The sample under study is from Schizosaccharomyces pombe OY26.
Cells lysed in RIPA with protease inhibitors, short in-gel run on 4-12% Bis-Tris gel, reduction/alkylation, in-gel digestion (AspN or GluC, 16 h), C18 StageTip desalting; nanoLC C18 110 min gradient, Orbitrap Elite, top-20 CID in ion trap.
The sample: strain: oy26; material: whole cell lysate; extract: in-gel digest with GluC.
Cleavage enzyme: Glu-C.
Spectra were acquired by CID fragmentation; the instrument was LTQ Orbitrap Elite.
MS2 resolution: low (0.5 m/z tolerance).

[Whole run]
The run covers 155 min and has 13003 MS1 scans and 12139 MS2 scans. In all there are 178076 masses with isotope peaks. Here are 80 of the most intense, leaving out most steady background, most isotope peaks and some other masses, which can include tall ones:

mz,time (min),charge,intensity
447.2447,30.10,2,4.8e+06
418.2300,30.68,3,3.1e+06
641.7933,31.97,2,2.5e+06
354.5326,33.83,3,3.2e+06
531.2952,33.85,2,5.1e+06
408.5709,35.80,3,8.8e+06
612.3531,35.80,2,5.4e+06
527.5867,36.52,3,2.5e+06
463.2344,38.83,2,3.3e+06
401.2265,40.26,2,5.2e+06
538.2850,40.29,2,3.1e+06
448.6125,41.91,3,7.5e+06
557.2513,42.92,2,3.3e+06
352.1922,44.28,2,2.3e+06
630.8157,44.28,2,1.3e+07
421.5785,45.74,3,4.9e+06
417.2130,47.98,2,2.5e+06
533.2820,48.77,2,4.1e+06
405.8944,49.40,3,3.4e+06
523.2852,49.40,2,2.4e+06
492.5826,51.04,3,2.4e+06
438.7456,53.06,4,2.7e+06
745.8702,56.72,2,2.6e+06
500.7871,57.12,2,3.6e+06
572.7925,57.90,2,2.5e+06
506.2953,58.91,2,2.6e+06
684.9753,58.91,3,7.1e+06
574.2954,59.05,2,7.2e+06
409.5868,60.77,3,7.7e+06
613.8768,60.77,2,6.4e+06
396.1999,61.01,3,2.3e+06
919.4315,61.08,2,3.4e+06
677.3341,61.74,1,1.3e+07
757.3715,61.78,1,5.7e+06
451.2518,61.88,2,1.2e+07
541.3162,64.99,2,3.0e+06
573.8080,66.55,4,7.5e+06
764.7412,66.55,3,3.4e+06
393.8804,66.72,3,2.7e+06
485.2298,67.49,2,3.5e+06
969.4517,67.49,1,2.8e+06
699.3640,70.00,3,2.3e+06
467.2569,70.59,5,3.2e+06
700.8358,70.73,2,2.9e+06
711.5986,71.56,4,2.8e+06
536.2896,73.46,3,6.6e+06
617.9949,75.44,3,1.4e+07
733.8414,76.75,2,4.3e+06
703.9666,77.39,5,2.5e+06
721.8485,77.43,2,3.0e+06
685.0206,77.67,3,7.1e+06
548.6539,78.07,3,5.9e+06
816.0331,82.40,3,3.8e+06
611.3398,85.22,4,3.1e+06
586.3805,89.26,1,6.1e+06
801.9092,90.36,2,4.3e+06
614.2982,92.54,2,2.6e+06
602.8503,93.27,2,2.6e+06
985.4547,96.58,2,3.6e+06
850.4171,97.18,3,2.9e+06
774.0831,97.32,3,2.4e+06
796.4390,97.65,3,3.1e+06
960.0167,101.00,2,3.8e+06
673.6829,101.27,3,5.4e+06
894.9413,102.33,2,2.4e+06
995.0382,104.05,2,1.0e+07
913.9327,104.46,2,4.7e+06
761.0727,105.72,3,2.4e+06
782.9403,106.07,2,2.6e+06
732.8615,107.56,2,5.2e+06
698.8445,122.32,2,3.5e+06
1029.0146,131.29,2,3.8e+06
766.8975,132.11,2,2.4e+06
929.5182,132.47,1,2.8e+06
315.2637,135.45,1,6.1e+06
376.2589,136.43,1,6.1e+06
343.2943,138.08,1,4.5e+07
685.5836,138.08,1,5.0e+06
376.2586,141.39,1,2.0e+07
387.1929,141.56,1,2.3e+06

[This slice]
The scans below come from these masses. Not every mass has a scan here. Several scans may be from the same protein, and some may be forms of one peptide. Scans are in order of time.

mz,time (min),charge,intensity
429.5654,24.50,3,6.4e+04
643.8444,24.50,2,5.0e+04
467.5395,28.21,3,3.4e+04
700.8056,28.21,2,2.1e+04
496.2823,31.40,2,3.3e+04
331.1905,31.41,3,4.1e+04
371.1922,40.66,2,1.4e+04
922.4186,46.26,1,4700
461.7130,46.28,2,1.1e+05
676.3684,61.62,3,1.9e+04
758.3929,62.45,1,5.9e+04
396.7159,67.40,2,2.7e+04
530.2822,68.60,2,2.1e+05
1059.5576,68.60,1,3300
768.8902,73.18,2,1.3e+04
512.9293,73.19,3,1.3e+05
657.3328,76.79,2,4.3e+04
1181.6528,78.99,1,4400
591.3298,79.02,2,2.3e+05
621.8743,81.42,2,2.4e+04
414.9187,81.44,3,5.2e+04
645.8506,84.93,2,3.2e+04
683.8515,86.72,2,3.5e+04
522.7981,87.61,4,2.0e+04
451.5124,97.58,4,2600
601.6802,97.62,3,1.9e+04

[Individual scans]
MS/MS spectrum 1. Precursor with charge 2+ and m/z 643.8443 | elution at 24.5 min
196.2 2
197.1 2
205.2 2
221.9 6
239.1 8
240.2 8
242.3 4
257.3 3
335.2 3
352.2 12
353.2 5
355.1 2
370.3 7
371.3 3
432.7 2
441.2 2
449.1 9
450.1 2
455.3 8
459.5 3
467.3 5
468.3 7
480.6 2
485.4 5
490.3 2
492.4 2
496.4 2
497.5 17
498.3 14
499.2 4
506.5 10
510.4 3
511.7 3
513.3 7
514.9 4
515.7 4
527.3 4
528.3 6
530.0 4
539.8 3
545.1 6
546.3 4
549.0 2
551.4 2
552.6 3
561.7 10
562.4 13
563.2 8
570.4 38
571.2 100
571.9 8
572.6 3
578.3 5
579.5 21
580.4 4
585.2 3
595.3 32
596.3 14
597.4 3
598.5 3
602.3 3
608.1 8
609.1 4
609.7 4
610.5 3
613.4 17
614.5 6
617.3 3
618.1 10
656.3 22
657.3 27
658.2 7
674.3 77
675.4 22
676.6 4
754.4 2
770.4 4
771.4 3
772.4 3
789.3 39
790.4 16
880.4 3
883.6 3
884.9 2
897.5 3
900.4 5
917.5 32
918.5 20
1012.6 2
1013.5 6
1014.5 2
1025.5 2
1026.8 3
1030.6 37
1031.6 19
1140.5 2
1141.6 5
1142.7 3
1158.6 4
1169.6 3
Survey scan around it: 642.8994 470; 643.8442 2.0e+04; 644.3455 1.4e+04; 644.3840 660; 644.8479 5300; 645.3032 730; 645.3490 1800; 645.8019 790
Explained peaks: y6+ 674.3, y7+ 789.3, y8+ 917.5, y9+ 1030.6, y10+ 1158.6, b2+ 257.3, b3+ 370.3, b5+ 613.4, b7+ 897.5, b9+ 1025.5, b10++ 570.4, y5-H2O+ 528.3, y6-H2O+ 656.3, y6-NH3+ 657.3, y8-NH3+ 900.4, y9-H2O+ 1012.6, y9-NH3+ 1013.5, y10-H2O+ 1140.5, y10-NH3+ 1141.6, b2-H2O+ 239.1, b2-NH3+ 240.2, b3-H2O+ 352.2, b5-H2O+ 595.3, b5+ iso1 614.5, y6-NH3+ iso1 658.2, y6+ iso1 675.4, y7+ iso1 790.4, y8+ iso1 918.5, y9-NH3+ iso1 1014.5, y9+ iso1 1031.6, y10-NH3+ iso1 1142.7
ID: KQIKDQRGANE, confident, 99%
Protein: Mitochondrial import receptor subunit tom22 (tom22, O13813)

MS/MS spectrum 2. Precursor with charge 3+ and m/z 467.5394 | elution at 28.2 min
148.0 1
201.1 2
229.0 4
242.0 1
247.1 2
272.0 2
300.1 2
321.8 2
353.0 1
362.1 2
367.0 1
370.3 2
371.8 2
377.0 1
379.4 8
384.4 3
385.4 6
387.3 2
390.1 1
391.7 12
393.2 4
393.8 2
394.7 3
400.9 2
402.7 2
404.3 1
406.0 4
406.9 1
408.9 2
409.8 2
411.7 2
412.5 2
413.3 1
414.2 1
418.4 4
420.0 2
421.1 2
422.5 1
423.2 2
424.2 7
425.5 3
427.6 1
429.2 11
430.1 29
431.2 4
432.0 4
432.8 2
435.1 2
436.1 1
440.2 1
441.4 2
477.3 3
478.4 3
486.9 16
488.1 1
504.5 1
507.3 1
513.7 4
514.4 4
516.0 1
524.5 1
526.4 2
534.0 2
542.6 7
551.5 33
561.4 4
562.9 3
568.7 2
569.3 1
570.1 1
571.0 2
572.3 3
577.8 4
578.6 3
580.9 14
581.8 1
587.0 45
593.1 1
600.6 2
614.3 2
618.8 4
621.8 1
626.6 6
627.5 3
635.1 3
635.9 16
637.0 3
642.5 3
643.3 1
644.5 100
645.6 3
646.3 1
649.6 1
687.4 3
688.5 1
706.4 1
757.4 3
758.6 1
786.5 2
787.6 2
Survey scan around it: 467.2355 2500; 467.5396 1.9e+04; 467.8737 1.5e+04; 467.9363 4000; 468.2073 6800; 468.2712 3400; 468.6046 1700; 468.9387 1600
Explained peaks: y4+ 477.3, y5+ 614.3, y8++ 486.9, y9++ 551.5, y10++ 587.0, y10+++ 391.7, y11++ 644.5, y11+++ 430.1, b2+ 229.0, b3+ 300.1, b4+ or y7++ 429.2
ID: [Acetyl]-ADAEDSRHSKNE, confident, 99%
Protein: Eukaryotic translation initiation factor 4E-2 (tif452, O74743)

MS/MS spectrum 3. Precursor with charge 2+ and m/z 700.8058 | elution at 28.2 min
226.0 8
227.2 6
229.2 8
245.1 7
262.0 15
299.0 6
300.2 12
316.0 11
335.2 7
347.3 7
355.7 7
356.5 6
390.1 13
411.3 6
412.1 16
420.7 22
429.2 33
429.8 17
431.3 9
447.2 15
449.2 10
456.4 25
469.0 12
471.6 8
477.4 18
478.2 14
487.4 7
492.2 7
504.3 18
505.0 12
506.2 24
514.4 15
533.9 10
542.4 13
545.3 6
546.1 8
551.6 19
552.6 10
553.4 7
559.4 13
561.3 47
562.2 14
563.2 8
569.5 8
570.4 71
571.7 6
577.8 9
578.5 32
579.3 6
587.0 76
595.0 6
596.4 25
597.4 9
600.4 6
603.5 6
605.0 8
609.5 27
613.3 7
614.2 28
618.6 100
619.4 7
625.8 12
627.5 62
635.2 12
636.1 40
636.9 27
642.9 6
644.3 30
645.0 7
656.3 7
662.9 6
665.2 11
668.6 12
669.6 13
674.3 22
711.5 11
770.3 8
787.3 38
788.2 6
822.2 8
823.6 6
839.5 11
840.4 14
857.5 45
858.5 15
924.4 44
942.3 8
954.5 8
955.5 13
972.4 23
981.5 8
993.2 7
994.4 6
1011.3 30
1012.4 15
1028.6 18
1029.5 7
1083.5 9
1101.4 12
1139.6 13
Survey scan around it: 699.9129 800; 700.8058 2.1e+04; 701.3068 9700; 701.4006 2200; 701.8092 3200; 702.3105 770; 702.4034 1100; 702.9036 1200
Same neutral mass as scan 2, at another charge and at about the same time. Recurring here: that scan's b2+, b3+, y5+, y10++ and y11++.
Explained peaks: y2+ 262.0, y3+ 390.1, y5+ 614.2, y6+ 770.3, y7+ 857.5, y8+ 972.4, y9+ 1101.4, y10++ 587.0, y11++ 644.3, b2+ 229.2, b3+ 300.2, b7+ 787.3, b8+ 924.4, b9+ 1011.3, b10+ 1139.6, b10++ 570.4, b11++ 627.5, y2-NH3+ 245.1, y8-H2O+ 954.5, b6-H2O+ 613.3, b4+ or y7++ 429.2, b7+ iso1 788.2, y7+ iso1 858.5, b9+ iso1 1012.4
ID: [Acetyl]-ADAEDSRHSKNE, confident, 99%
Protein: Eukaryotic translation initiation factor 4E-2 (tif452, O74743)

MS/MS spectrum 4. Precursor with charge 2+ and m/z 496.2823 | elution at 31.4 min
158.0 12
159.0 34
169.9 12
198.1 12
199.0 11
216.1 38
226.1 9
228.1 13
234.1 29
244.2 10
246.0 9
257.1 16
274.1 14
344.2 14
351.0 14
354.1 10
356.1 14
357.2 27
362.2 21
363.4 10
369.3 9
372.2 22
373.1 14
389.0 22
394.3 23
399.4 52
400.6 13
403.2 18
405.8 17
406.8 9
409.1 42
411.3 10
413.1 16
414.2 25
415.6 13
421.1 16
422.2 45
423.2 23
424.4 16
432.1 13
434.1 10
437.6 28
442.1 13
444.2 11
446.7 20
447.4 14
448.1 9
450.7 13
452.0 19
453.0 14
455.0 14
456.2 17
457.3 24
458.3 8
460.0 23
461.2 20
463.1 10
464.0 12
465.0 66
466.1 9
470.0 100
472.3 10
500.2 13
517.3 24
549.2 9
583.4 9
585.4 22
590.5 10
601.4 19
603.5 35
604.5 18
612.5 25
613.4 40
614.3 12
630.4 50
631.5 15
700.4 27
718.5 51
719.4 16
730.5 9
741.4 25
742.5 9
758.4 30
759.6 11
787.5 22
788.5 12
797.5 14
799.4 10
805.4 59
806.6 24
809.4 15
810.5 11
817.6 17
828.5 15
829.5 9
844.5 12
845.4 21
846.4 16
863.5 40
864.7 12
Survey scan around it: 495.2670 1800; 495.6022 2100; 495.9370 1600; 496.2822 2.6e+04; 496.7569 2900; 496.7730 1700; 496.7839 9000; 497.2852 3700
Explained peaks: y2+ 234.1, y3+ 362.2, y5+ 603.5, y6+ 718.5, y7+ 805.4, b2+ 274.1, b4+ 517.3, b5+ 630.4, b6+ 758.4, b7+ 845.4, y3-H2O+ 344.2, y7-H2O+ 787.5, b4-NH3+ 500.2, b6-NH3+ 741.4, y5+ iso1 604.5, b5+ iso1 631.5, y6+ iso1 719.4, b6-NH3+ iso1 742.5, b6+ iso1 759.6, y7+ iso1 806.6
ID: WSDKIKSK, confident, 99%
Protein: Putative thiosulfate sulfurtransferase, mitochondrial (SPAC4H3.07c, Q10215)

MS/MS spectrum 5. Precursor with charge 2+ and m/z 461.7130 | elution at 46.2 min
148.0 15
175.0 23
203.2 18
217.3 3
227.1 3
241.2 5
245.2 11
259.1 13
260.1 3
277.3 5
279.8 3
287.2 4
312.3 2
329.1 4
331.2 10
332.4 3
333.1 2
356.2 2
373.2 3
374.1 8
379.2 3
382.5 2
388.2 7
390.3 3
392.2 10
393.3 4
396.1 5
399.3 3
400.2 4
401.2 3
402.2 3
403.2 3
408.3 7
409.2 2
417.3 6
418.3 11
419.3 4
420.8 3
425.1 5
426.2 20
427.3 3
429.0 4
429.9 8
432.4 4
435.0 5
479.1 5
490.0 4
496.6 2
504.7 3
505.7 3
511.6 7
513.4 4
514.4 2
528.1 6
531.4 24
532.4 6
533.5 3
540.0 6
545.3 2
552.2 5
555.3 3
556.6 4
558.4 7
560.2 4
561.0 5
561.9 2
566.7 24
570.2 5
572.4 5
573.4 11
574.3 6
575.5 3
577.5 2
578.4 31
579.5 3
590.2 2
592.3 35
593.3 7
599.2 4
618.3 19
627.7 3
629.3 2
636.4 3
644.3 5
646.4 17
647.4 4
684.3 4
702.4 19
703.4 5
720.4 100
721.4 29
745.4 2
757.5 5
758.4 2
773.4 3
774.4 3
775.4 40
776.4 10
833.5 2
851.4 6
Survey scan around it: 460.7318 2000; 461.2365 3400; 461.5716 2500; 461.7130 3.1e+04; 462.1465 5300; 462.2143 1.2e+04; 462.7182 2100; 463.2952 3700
Explained peaks: y1+ 148.0, y2+ 277.3, y3+ 392.2, y5+ 592.3, y6+ 720.4, b2+ 203.2, b3+ 331.2, b5+ 531.4, b6+ 646.4, b7+ 775.4, y2-H2O+ 259.1, y3-H2O+ 374.1, y6-H2O+ 702.4, b5-H2O+ 513.4, b6-NH3+ 629.3, b7-H2O+ 757.5, a2+ 175.0, y7++ or b4-H2O+ 426.2, b5+ iso1 532.4, y5+ iso1 593.3, b6+ iso1 647.4, y6+ iso1 721.4, b7+ iso1 776.4
ID: AMKLSDEE, confident, 98%
Protein: Putative thiosulfate sulfurtransferase, mitochondrial (SPAC4H3.07c, Q10215)

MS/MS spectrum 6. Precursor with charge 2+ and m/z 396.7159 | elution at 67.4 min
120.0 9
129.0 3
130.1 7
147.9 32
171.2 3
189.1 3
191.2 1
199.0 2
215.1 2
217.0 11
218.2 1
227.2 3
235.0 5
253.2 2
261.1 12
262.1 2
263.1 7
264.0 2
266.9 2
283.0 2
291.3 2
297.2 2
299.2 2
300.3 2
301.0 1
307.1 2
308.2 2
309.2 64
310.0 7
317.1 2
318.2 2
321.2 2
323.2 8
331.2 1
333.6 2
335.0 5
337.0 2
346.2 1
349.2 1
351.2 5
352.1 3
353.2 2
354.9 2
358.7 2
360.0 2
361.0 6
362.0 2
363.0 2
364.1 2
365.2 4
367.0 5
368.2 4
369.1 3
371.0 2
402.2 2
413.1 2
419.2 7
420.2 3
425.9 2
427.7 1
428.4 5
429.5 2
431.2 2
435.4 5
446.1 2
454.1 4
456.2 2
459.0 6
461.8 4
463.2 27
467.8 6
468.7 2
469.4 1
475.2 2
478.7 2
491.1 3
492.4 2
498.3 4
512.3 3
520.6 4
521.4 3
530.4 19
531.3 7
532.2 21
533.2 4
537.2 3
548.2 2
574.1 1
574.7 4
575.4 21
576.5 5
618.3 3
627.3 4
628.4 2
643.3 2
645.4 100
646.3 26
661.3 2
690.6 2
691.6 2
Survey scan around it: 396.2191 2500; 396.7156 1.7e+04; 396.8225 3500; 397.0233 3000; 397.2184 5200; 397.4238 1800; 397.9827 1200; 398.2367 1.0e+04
Explained peaks: y3+ 317.1, y6+ 532.2, y7+ 645.4, b2+ 261.1, y1-H2O+ 129.0, y1-NH3+ 130.1, y7-H2O+ 627.3
ID: FLGGTGIQ, tentative, 50%

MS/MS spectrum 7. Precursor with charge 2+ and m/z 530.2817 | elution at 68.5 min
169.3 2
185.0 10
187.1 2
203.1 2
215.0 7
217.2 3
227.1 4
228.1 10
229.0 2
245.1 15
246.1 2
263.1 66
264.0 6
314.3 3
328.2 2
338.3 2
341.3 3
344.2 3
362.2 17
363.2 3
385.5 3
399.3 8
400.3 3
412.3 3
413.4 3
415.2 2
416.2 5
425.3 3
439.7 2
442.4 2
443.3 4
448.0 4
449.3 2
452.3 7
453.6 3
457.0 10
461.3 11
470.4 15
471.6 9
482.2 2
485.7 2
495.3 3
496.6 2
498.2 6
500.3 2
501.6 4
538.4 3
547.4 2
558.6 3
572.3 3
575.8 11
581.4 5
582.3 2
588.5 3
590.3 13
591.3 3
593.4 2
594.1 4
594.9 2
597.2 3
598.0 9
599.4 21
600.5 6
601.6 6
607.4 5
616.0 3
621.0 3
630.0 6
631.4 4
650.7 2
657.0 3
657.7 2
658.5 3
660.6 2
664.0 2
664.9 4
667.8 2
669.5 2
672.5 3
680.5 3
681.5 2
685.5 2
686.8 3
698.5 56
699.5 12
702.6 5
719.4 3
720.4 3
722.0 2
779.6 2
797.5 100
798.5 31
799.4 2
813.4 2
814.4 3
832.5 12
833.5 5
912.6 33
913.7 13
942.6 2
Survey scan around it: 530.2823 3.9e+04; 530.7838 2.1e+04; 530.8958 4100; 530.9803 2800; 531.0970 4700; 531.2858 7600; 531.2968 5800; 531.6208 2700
Explained peaks: y2+ 263.1, y3+ 362.2, y4+ 461.3, y5+ 590.3, y6+ 719.4, y7+ 832.5, b2+ 228.1, b3+ 341.3, b4+ 470.4, b5+ 599.4, b6+ 698.5, b7+ 797.5, b7++ 399.3, b8+ 912.6, b8++ 457.0, y2-H2O+ 245.1, y3-H2O+ 344.2, y4-H2O+ 443.3, y5-H2O+ 572.3, y7-H2O+ 814.4, y8-H2O+ 942.6, b4-H2O+ 452.3, b5-H2O+ 581.4, b6-H2O+ 680.5, b7-H2O+ 779.6, y3+ iso1 363.2, y5+ iso1 591.3, b5+ iso1 600.5, b6+ iso1 699.5, b7+ iso1 798.5, y7+ iso1 833.5, b8+ iso1 913.7
ID: VKLEEVVDE, confident, 99%
Protein: Mitochondrial import receptor subunit tom22 (tom22, O13813)

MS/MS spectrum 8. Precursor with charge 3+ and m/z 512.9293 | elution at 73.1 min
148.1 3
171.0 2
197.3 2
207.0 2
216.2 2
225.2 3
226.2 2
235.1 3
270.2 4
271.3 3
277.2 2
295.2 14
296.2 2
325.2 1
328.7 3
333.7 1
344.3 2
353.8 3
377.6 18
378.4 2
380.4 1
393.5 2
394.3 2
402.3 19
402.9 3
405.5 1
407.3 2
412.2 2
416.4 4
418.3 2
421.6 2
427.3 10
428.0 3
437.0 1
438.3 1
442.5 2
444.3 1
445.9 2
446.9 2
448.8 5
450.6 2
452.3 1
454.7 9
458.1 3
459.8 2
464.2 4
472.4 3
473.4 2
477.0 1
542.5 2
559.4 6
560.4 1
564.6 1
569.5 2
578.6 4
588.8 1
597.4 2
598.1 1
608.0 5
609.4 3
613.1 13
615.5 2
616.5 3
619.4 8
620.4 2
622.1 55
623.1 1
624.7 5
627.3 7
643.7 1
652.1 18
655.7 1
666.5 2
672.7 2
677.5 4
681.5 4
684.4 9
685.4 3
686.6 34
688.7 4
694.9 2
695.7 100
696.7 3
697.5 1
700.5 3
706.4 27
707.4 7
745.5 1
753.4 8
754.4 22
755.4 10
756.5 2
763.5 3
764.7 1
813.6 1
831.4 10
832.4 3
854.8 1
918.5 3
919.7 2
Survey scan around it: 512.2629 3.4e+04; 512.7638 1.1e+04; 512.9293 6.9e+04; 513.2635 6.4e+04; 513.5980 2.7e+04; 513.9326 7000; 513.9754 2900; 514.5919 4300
Explained peaks: y1+ 148.1, y2+ 295.2, y5+ 619.4, y6+ 706.4, y6++ 353.8, y7++ 427.3, y11++ 652.1, b2+ 235.1, b5+ 627.3, b6+ 684.4, b7+ 831.4, b7++ 416.4, b8+ 918.5, b11++ 622.1, b5-H2O+ 609.4, b11-H2O++ 613.1, b12-H2O++ or y12-H2O++ 686.6, y12++ or b12++ 695.7, y5+ iso1 620.4, b6+ iso1 685.4, y6+ iso1 707.4, b7+ iso1 832.4, b8+ iso1 919.7
ID: FSKTYGFSKPVFE, confident, 99%
Protein: Putative thiosulfate sulfurtransferase, mitochondrial (SPAC4H3.07c, Q10215)

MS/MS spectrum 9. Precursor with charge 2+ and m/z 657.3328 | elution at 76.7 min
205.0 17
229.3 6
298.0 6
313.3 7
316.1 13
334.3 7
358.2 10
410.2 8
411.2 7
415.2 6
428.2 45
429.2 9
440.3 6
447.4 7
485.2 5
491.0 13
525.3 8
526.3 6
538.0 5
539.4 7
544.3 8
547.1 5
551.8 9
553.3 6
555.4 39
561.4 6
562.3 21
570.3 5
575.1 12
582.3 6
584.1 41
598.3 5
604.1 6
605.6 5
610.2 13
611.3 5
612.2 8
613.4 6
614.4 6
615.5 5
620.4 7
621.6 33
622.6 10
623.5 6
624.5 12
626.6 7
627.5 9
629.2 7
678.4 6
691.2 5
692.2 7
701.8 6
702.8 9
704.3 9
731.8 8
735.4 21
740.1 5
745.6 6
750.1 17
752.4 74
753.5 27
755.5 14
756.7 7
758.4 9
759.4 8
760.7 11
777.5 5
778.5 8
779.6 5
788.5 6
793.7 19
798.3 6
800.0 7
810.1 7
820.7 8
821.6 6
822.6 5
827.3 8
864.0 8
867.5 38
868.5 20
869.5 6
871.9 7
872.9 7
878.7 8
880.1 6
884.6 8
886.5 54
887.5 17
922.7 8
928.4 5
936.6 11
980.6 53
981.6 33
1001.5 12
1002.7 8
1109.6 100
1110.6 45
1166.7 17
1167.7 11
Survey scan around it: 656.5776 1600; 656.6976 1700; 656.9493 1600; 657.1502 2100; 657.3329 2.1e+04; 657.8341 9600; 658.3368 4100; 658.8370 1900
Explained peaks: y2+ 205.0, y3+ 334.3, y4+ 447.4, y5+ 562.3, y8+ 886.5, y9+ 1001.5, b3+ 313.3, b4+ 428.2, b5+ 525.3, b7+ 752.4, b8+ 867.5, b9+ 980.6, b9++ 491.0, b10+ 1109.6, b10++ 555.4, b11+ 1166.7, b11++ 584.1, y3-H2O+ 316.1, y5-H2O+ 544.3, b4-H2O+ 410.2, b7-NH3+ 735.4, b4+ iso1 429.2, b7+ iso1 753.5, y8+ iso1 887.5, b9+ iso1 981.6, y9+ iso1 1002.7, b10+ iso1 1110.6, b11+ iso1 1167.7
ID: KLADPNLDLEGE, confident, 99%
Protein: Superoxide dismutase [Mn], mitochondrial (sod2, Q9UQX0)

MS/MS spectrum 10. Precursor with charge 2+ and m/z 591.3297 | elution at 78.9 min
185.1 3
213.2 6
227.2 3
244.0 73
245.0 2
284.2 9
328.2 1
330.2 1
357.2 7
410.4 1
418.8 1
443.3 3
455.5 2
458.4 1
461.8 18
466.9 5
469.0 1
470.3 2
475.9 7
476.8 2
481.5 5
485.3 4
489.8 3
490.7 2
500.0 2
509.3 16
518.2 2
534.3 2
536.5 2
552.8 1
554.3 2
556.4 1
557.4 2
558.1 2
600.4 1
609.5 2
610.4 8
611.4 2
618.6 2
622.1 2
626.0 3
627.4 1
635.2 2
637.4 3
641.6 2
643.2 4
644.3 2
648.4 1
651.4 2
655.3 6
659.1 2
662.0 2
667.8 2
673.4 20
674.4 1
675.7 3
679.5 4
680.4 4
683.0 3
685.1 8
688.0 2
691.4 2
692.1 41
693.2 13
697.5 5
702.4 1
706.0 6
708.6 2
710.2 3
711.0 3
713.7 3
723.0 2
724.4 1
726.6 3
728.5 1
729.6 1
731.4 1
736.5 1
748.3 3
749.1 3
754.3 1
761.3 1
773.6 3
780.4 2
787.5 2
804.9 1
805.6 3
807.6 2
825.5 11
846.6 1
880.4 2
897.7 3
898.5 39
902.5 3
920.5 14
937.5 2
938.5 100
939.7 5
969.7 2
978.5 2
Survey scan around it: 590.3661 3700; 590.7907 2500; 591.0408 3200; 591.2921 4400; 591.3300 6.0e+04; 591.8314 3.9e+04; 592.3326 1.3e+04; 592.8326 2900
Explained peaks: y2+ 244.0, y3+ 357.2, y5+ 485.3, y7+ 673.4, y10+ 898.5, b2+ 213.2, b3+ 284.2, b6+ 509.3, b7+ 610.4, b8+ 697.5, b10+ 825.5, b11+ 938.5, y2-NH3+ 227.2, y6-H2O+ 554.3, y7-H2O+ 655.3, y10-H2O+ 880.4, b11-H2O+ 920.5, b7+ iso1 611.4, y7+ iso1 674.4, b11+ iso1 939.7
ID: VIAPGATSGALPQ, confident, 99%
Protein: Mitochondrial import receptor subunit tom22 (tom22, O13813)

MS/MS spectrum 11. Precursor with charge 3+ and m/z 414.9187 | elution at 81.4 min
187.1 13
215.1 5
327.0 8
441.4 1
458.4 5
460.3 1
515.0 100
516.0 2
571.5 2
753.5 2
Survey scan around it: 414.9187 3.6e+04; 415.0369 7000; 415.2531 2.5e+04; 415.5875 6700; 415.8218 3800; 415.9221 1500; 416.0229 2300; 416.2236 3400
Explained peaks: y4+ 460.3, y8++ 458.4, y9++ 515.0, y10++ 571.5, b2+ 215.1, a2+ 187.1
ID: TIIDRIAALKE, fairly confident, 90%
Protein: Mitochondrial import receptor subunit tom22 (tom22, O13813)

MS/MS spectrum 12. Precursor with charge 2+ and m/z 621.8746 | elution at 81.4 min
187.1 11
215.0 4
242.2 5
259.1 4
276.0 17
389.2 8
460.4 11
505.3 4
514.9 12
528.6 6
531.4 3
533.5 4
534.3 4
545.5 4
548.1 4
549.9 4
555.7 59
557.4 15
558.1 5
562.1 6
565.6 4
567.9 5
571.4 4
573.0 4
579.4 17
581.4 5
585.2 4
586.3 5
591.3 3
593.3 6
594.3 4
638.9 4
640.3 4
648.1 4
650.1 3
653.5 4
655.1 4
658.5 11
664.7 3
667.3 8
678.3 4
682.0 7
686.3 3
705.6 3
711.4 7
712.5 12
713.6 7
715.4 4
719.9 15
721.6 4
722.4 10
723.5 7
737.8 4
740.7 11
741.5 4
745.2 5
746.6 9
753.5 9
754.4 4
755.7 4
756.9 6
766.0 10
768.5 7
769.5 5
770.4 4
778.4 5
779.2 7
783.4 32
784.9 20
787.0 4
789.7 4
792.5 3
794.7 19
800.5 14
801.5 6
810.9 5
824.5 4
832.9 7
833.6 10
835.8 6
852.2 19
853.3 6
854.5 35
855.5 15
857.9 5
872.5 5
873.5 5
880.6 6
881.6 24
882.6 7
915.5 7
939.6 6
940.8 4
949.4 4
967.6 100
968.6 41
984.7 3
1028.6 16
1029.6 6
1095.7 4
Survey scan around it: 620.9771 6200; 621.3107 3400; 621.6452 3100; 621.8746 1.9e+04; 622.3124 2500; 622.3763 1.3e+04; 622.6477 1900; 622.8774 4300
Explained peaks: y2+ 276.0, y3+ 389.2, y4+ 460.4, y7+ 800.5, y8+ 915.5, y9+ 1028.6, y9++ 514.9, b6+ 712.5, b7+ 783.4, b8+ 854.5, b9+ 967.6, b10+ 1095.7, b5-H2O+ 581.4, a2+ 187.1, a9+ 939.6, y7+ iso1 801.5, b8+ iso1 855.5, b9+ iso1 968.6, y9+ iso1 1029.6
ID: TIIDRIAALKE, confident, 99%
Protein: Mitochondrial import receptor subunit tom22 (tom22, O13813)

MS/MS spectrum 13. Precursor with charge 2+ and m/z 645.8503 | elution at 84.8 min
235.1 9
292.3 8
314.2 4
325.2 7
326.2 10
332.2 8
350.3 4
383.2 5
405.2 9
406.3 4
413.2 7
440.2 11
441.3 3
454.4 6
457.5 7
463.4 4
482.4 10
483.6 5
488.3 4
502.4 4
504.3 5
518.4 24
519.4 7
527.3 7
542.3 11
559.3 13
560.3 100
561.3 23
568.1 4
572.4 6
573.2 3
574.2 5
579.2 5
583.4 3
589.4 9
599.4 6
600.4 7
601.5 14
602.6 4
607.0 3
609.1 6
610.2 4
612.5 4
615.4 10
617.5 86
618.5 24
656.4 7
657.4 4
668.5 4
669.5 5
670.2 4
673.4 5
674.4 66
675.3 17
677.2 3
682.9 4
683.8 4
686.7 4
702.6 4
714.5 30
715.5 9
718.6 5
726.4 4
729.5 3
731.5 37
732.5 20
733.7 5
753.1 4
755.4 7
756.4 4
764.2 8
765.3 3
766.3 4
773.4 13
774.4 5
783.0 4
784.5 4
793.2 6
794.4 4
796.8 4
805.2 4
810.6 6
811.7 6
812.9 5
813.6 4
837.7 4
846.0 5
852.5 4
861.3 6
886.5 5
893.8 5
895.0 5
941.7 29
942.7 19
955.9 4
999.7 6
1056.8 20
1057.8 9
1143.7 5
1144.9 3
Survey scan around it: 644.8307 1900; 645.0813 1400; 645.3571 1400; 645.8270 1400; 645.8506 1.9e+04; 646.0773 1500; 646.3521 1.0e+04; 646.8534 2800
Explained peaks: -
ID: unknown

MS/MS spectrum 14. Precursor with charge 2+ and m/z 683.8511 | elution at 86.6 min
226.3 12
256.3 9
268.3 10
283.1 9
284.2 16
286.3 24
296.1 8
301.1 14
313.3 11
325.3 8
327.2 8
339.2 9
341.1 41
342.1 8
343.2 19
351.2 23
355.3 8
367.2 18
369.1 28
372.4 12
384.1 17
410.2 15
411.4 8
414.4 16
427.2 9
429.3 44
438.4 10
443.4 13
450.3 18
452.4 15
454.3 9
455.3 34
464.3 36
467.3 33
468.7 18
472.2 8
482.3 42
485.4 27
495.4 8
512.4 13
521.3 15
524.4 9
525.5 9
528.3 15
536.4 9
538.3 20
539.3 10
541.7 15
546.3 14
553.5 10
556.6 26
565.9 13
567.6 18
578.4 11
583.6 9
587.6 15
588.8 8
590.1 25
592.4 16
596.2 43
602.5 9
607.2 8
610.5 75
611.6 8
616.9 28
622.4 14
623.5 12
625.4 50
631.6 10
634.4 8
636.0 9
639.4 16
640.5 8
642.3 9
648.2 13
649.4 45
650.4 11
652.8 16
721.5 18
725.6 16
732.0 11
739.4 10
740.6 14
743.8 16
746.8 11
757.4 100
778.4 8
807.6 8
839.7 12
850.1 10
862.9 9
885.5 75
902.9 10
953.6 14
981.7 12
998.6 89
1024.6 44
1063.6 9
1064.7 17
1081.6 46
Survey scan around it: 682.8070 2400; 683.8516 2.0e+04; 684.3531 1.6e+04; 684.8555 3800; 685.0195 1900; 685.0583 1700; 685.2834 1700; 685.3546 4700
Explained peaks: y3+ 286.3, y4+ 343.2, y5+ 414.4, y6+ 528.3, y8+ 757.4, y9+ 885.5, y10+ 998.6, b3+ 256.3, b5+ 482.3, b6+ 610.5, b9+ 953.6, b10+ 1024.6, b11+ 1081.6, y3-H2O+ 268.3, y4-H2O+ 325.3, y8-H2O+ 739.4, b5-H2O+ 464.3, b6-H2O+ 592.4, b11-H2O+ 1063.6, b6+ iso1 611.6
ID: SAPLLQDNNAGPAV, confident, 99%
Protein: Uncharacterized protein C637.03 (SPAC637.03, O94440)

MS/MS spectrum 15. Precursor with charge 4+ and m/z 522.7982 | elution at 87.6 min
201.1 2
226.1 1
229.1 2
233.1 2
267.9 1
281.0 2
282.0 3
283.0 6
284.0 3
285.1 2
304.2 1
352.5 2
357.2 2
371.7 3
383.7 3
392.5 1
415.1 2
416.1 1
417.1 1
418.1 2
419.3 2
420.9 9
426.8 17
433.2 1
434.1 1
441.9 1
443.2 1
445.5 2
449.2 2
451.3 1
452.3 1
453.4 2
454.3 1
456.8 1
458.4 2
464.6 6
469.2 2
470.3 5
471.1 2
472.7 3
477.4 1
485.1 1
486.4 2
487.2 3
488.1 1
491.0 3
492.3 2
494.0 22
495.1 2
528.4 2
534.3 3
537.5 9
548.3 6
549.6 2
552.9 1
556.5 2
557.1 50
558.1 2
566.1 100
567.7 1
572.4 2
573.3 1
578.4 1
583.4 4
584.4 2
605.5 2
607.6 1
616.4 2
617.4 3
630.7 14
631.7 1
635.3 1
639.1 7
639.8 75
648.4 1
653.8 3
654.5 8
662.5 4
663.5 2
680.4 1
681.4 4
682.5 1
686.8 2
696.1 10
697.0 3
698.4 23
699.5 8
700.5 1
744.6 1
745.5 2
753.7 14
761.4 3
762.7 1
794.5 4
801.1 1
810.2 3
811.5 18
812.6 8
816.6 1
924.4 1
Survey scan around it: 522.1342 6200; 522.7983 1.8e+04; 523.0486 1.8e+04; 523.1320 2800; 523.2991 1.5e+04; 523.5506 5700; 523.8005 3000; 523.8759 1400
Explained peaks: y4+ 534.3, y5+ 662.5, y6+ 761.4, y8++ 494.0, y9++ 537.5, y10++ 566.1, y11++ 639.8, y11+++ 426.8, y12++ 696.1, y13++ 753.7, b4+ 470.3, b5+ 583.4, b6+ 698.4, b7+ 811.5, y10-H2O++ 557.1, b6-NH3+ 681.4, b7-NH3+ 794.5, y11-H2O+++ or y11-NH3+++ 420.9, y11-H2O++ or y11-NH3++ 630.7, b5+ iso1 584.4, y5+ iso1 663.5, b6-NH3+ iso1 682.5, b6+ iso1 699.5, b7+ iso1 812.6
ID: KLDLLDLFGSPKVKTERE, confident, 99%
Protein: Eukaryotic translation initiation factor 4E-2 (tif452, O74743)

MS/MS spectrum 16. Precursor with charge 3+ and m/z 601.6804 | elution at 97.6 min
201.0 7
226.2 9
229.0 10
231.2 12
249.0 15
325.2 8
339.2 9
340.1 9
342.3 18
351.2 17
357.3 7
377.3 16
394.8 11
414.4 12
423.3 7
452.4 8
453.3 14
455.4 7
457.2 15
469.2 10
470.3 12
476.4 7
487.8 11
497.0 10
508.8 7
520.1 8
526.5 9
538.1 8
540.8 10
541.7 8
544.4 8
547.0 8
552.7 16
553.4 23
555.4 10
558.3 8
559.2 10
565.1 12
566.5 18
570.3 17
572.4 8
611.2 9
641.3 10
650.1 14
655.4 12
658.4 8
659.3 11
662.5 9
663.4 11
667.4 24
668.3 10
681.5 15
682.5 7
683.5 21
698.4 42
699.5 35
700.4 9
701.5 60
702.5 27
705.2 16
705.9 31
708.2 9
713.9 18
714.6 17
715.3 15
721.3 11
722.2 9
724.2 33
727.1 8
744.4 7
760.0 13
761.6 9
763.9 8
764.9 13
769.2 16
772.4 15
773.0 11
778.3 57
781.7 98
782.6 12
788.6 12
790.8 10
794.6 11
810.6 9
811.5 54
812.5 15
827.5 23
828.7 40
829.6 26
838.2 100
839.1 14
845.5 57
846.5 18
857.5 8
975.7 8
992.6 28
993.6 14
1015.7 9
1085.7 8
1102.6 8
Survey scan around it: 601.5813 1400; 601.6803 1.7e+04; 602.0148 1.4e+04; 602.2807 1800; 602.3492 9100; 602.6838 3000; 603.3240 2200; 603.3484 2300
Against scan 15, the neutral mass is about 285.14 Da lighter. Recurring here: scan 15's b4+, b6+ and b7+. Shifted by that mass, divided by the ion's charge: scan 15's y4+ to 249.0 (y2+ here), y5+ to 377.3 (y3+ here), y6+ to 476.4 (y4+ here), y10++ to 423.3 (y8++ here), y11++ to 497.0 (y9++ here).
Explained peaks: y2+ 249.0, y3+ 377.3, y4+ 476.4, y6+ 701.5, y7+ 788.6, y8+ 845.5, y8++ 423.3, y9+ 992.6, y9++ 497.0, y10++ 553.4, y12++ 667.4, y13++ 724.2, y14++ 781.7, y15++ 838.2, b3+ 357.3, b4+ 470.3, b6+ 698.4, b7+ 811.5, b9+ 1015.7, b10+ 1102.6, b13++ 713.9, b14++ 778.3, b15++ 828.7, y10-H2O++ 544.4, b3-H2O+ 339.2, b4-H2O+ 452.4, b4-NH3+ 453.3, y6+ iso1 702.5, b7+ iso1 812.5, y8+ iso1 846.5, y9+ iso1 993.6
ID: KLDLLDLFGSPKVKTE, confident, 99%
Protein: Eukaryotic translation initiation factor 4E-2 (tif452, O74743)

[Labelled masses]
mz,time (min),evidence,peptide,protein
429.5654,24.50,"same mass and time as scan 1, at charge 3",KQIKDQRGANE,tom22
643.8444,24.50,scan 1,KQIKDQRGANE,tom22
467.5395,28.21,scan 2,[Acetyl]-ADAEDSRHSKNE,tif452
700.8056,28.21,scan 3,[Acetyl]-ADAEDSRHSKNE,tif452
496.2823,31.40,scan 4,WSDKIKSK,SPAC4H3.07c
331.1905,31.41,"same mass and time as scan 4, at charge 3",WSDKIKSK,SPAC4H3.07c
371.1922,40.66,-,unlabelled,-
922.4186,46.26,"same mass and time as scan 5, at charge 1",AMKLSDEE,SPAC4H3.07c
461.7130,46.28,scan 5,AMKLSDEE,SPAC4H3.07c
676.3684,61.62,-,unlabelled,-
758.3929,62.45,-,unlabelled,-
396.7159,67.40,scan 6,FLGGTGIQ (only a guess),-
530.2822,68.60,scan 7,VKLEEVVDE,tom22
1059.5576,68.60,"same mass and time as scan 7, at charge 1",VKLEEVVDE,tom22
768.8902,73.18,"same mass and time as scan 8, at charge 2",FSKTYGFSKPVFE,SPAC4H3.07c
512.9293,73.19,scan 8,FSKTYGFSKPVFE,SPAC4H3.07c
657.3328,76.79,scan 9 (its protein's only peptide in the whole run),KLADPNLDLEGE,sod2 (rests on one peptide)
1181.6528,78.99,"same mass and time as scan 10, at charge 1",VIAPGATSGALPQ,tom22
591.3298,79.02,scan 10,VIAPGATSGALPQ,tom22
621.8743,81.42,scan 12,TIIDRIAALKE,tom22
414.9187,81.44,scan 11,TIIDRIAALKE,tom22
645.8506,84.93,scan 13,unlabelled,-
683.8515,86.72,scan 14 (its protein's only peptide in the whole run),SAPLLQDNNAGPAV,SPAC637.03 (rests on one peptide)
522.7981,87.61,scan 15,KLDLLDLFGSPKVKTERE,tif452
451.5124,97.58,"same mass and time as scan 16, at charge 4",KLDLLDLFGSPKVKTE,tif452
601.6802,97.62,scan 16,KLDLLDLFGSPKVKTE,tif452

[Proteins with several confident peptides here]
- Scans 1, 7, 10, 11 and 12: 4 peptides of Mitochondrial import receptor subunit tom22 (tom22, O13813). These scans cover residues 2-10, 50-60 and 121-144 of its 144 residues.
- Scans 2, 3, 15 and 16: 3 peptides of Eukaryotic translation initiation factor 4E-2 (tif452, O74743). These scans cover residues 2-13 and 24-41 of its 243 residues.
- Scans 4, 5 and 8: 3 peptides of Putative thiosulfate sulfurtransferase, mitochondrial (SPAC4H3.07c, Q10215). These scans cover residues 77-97 and 135-142 of its 142 residues.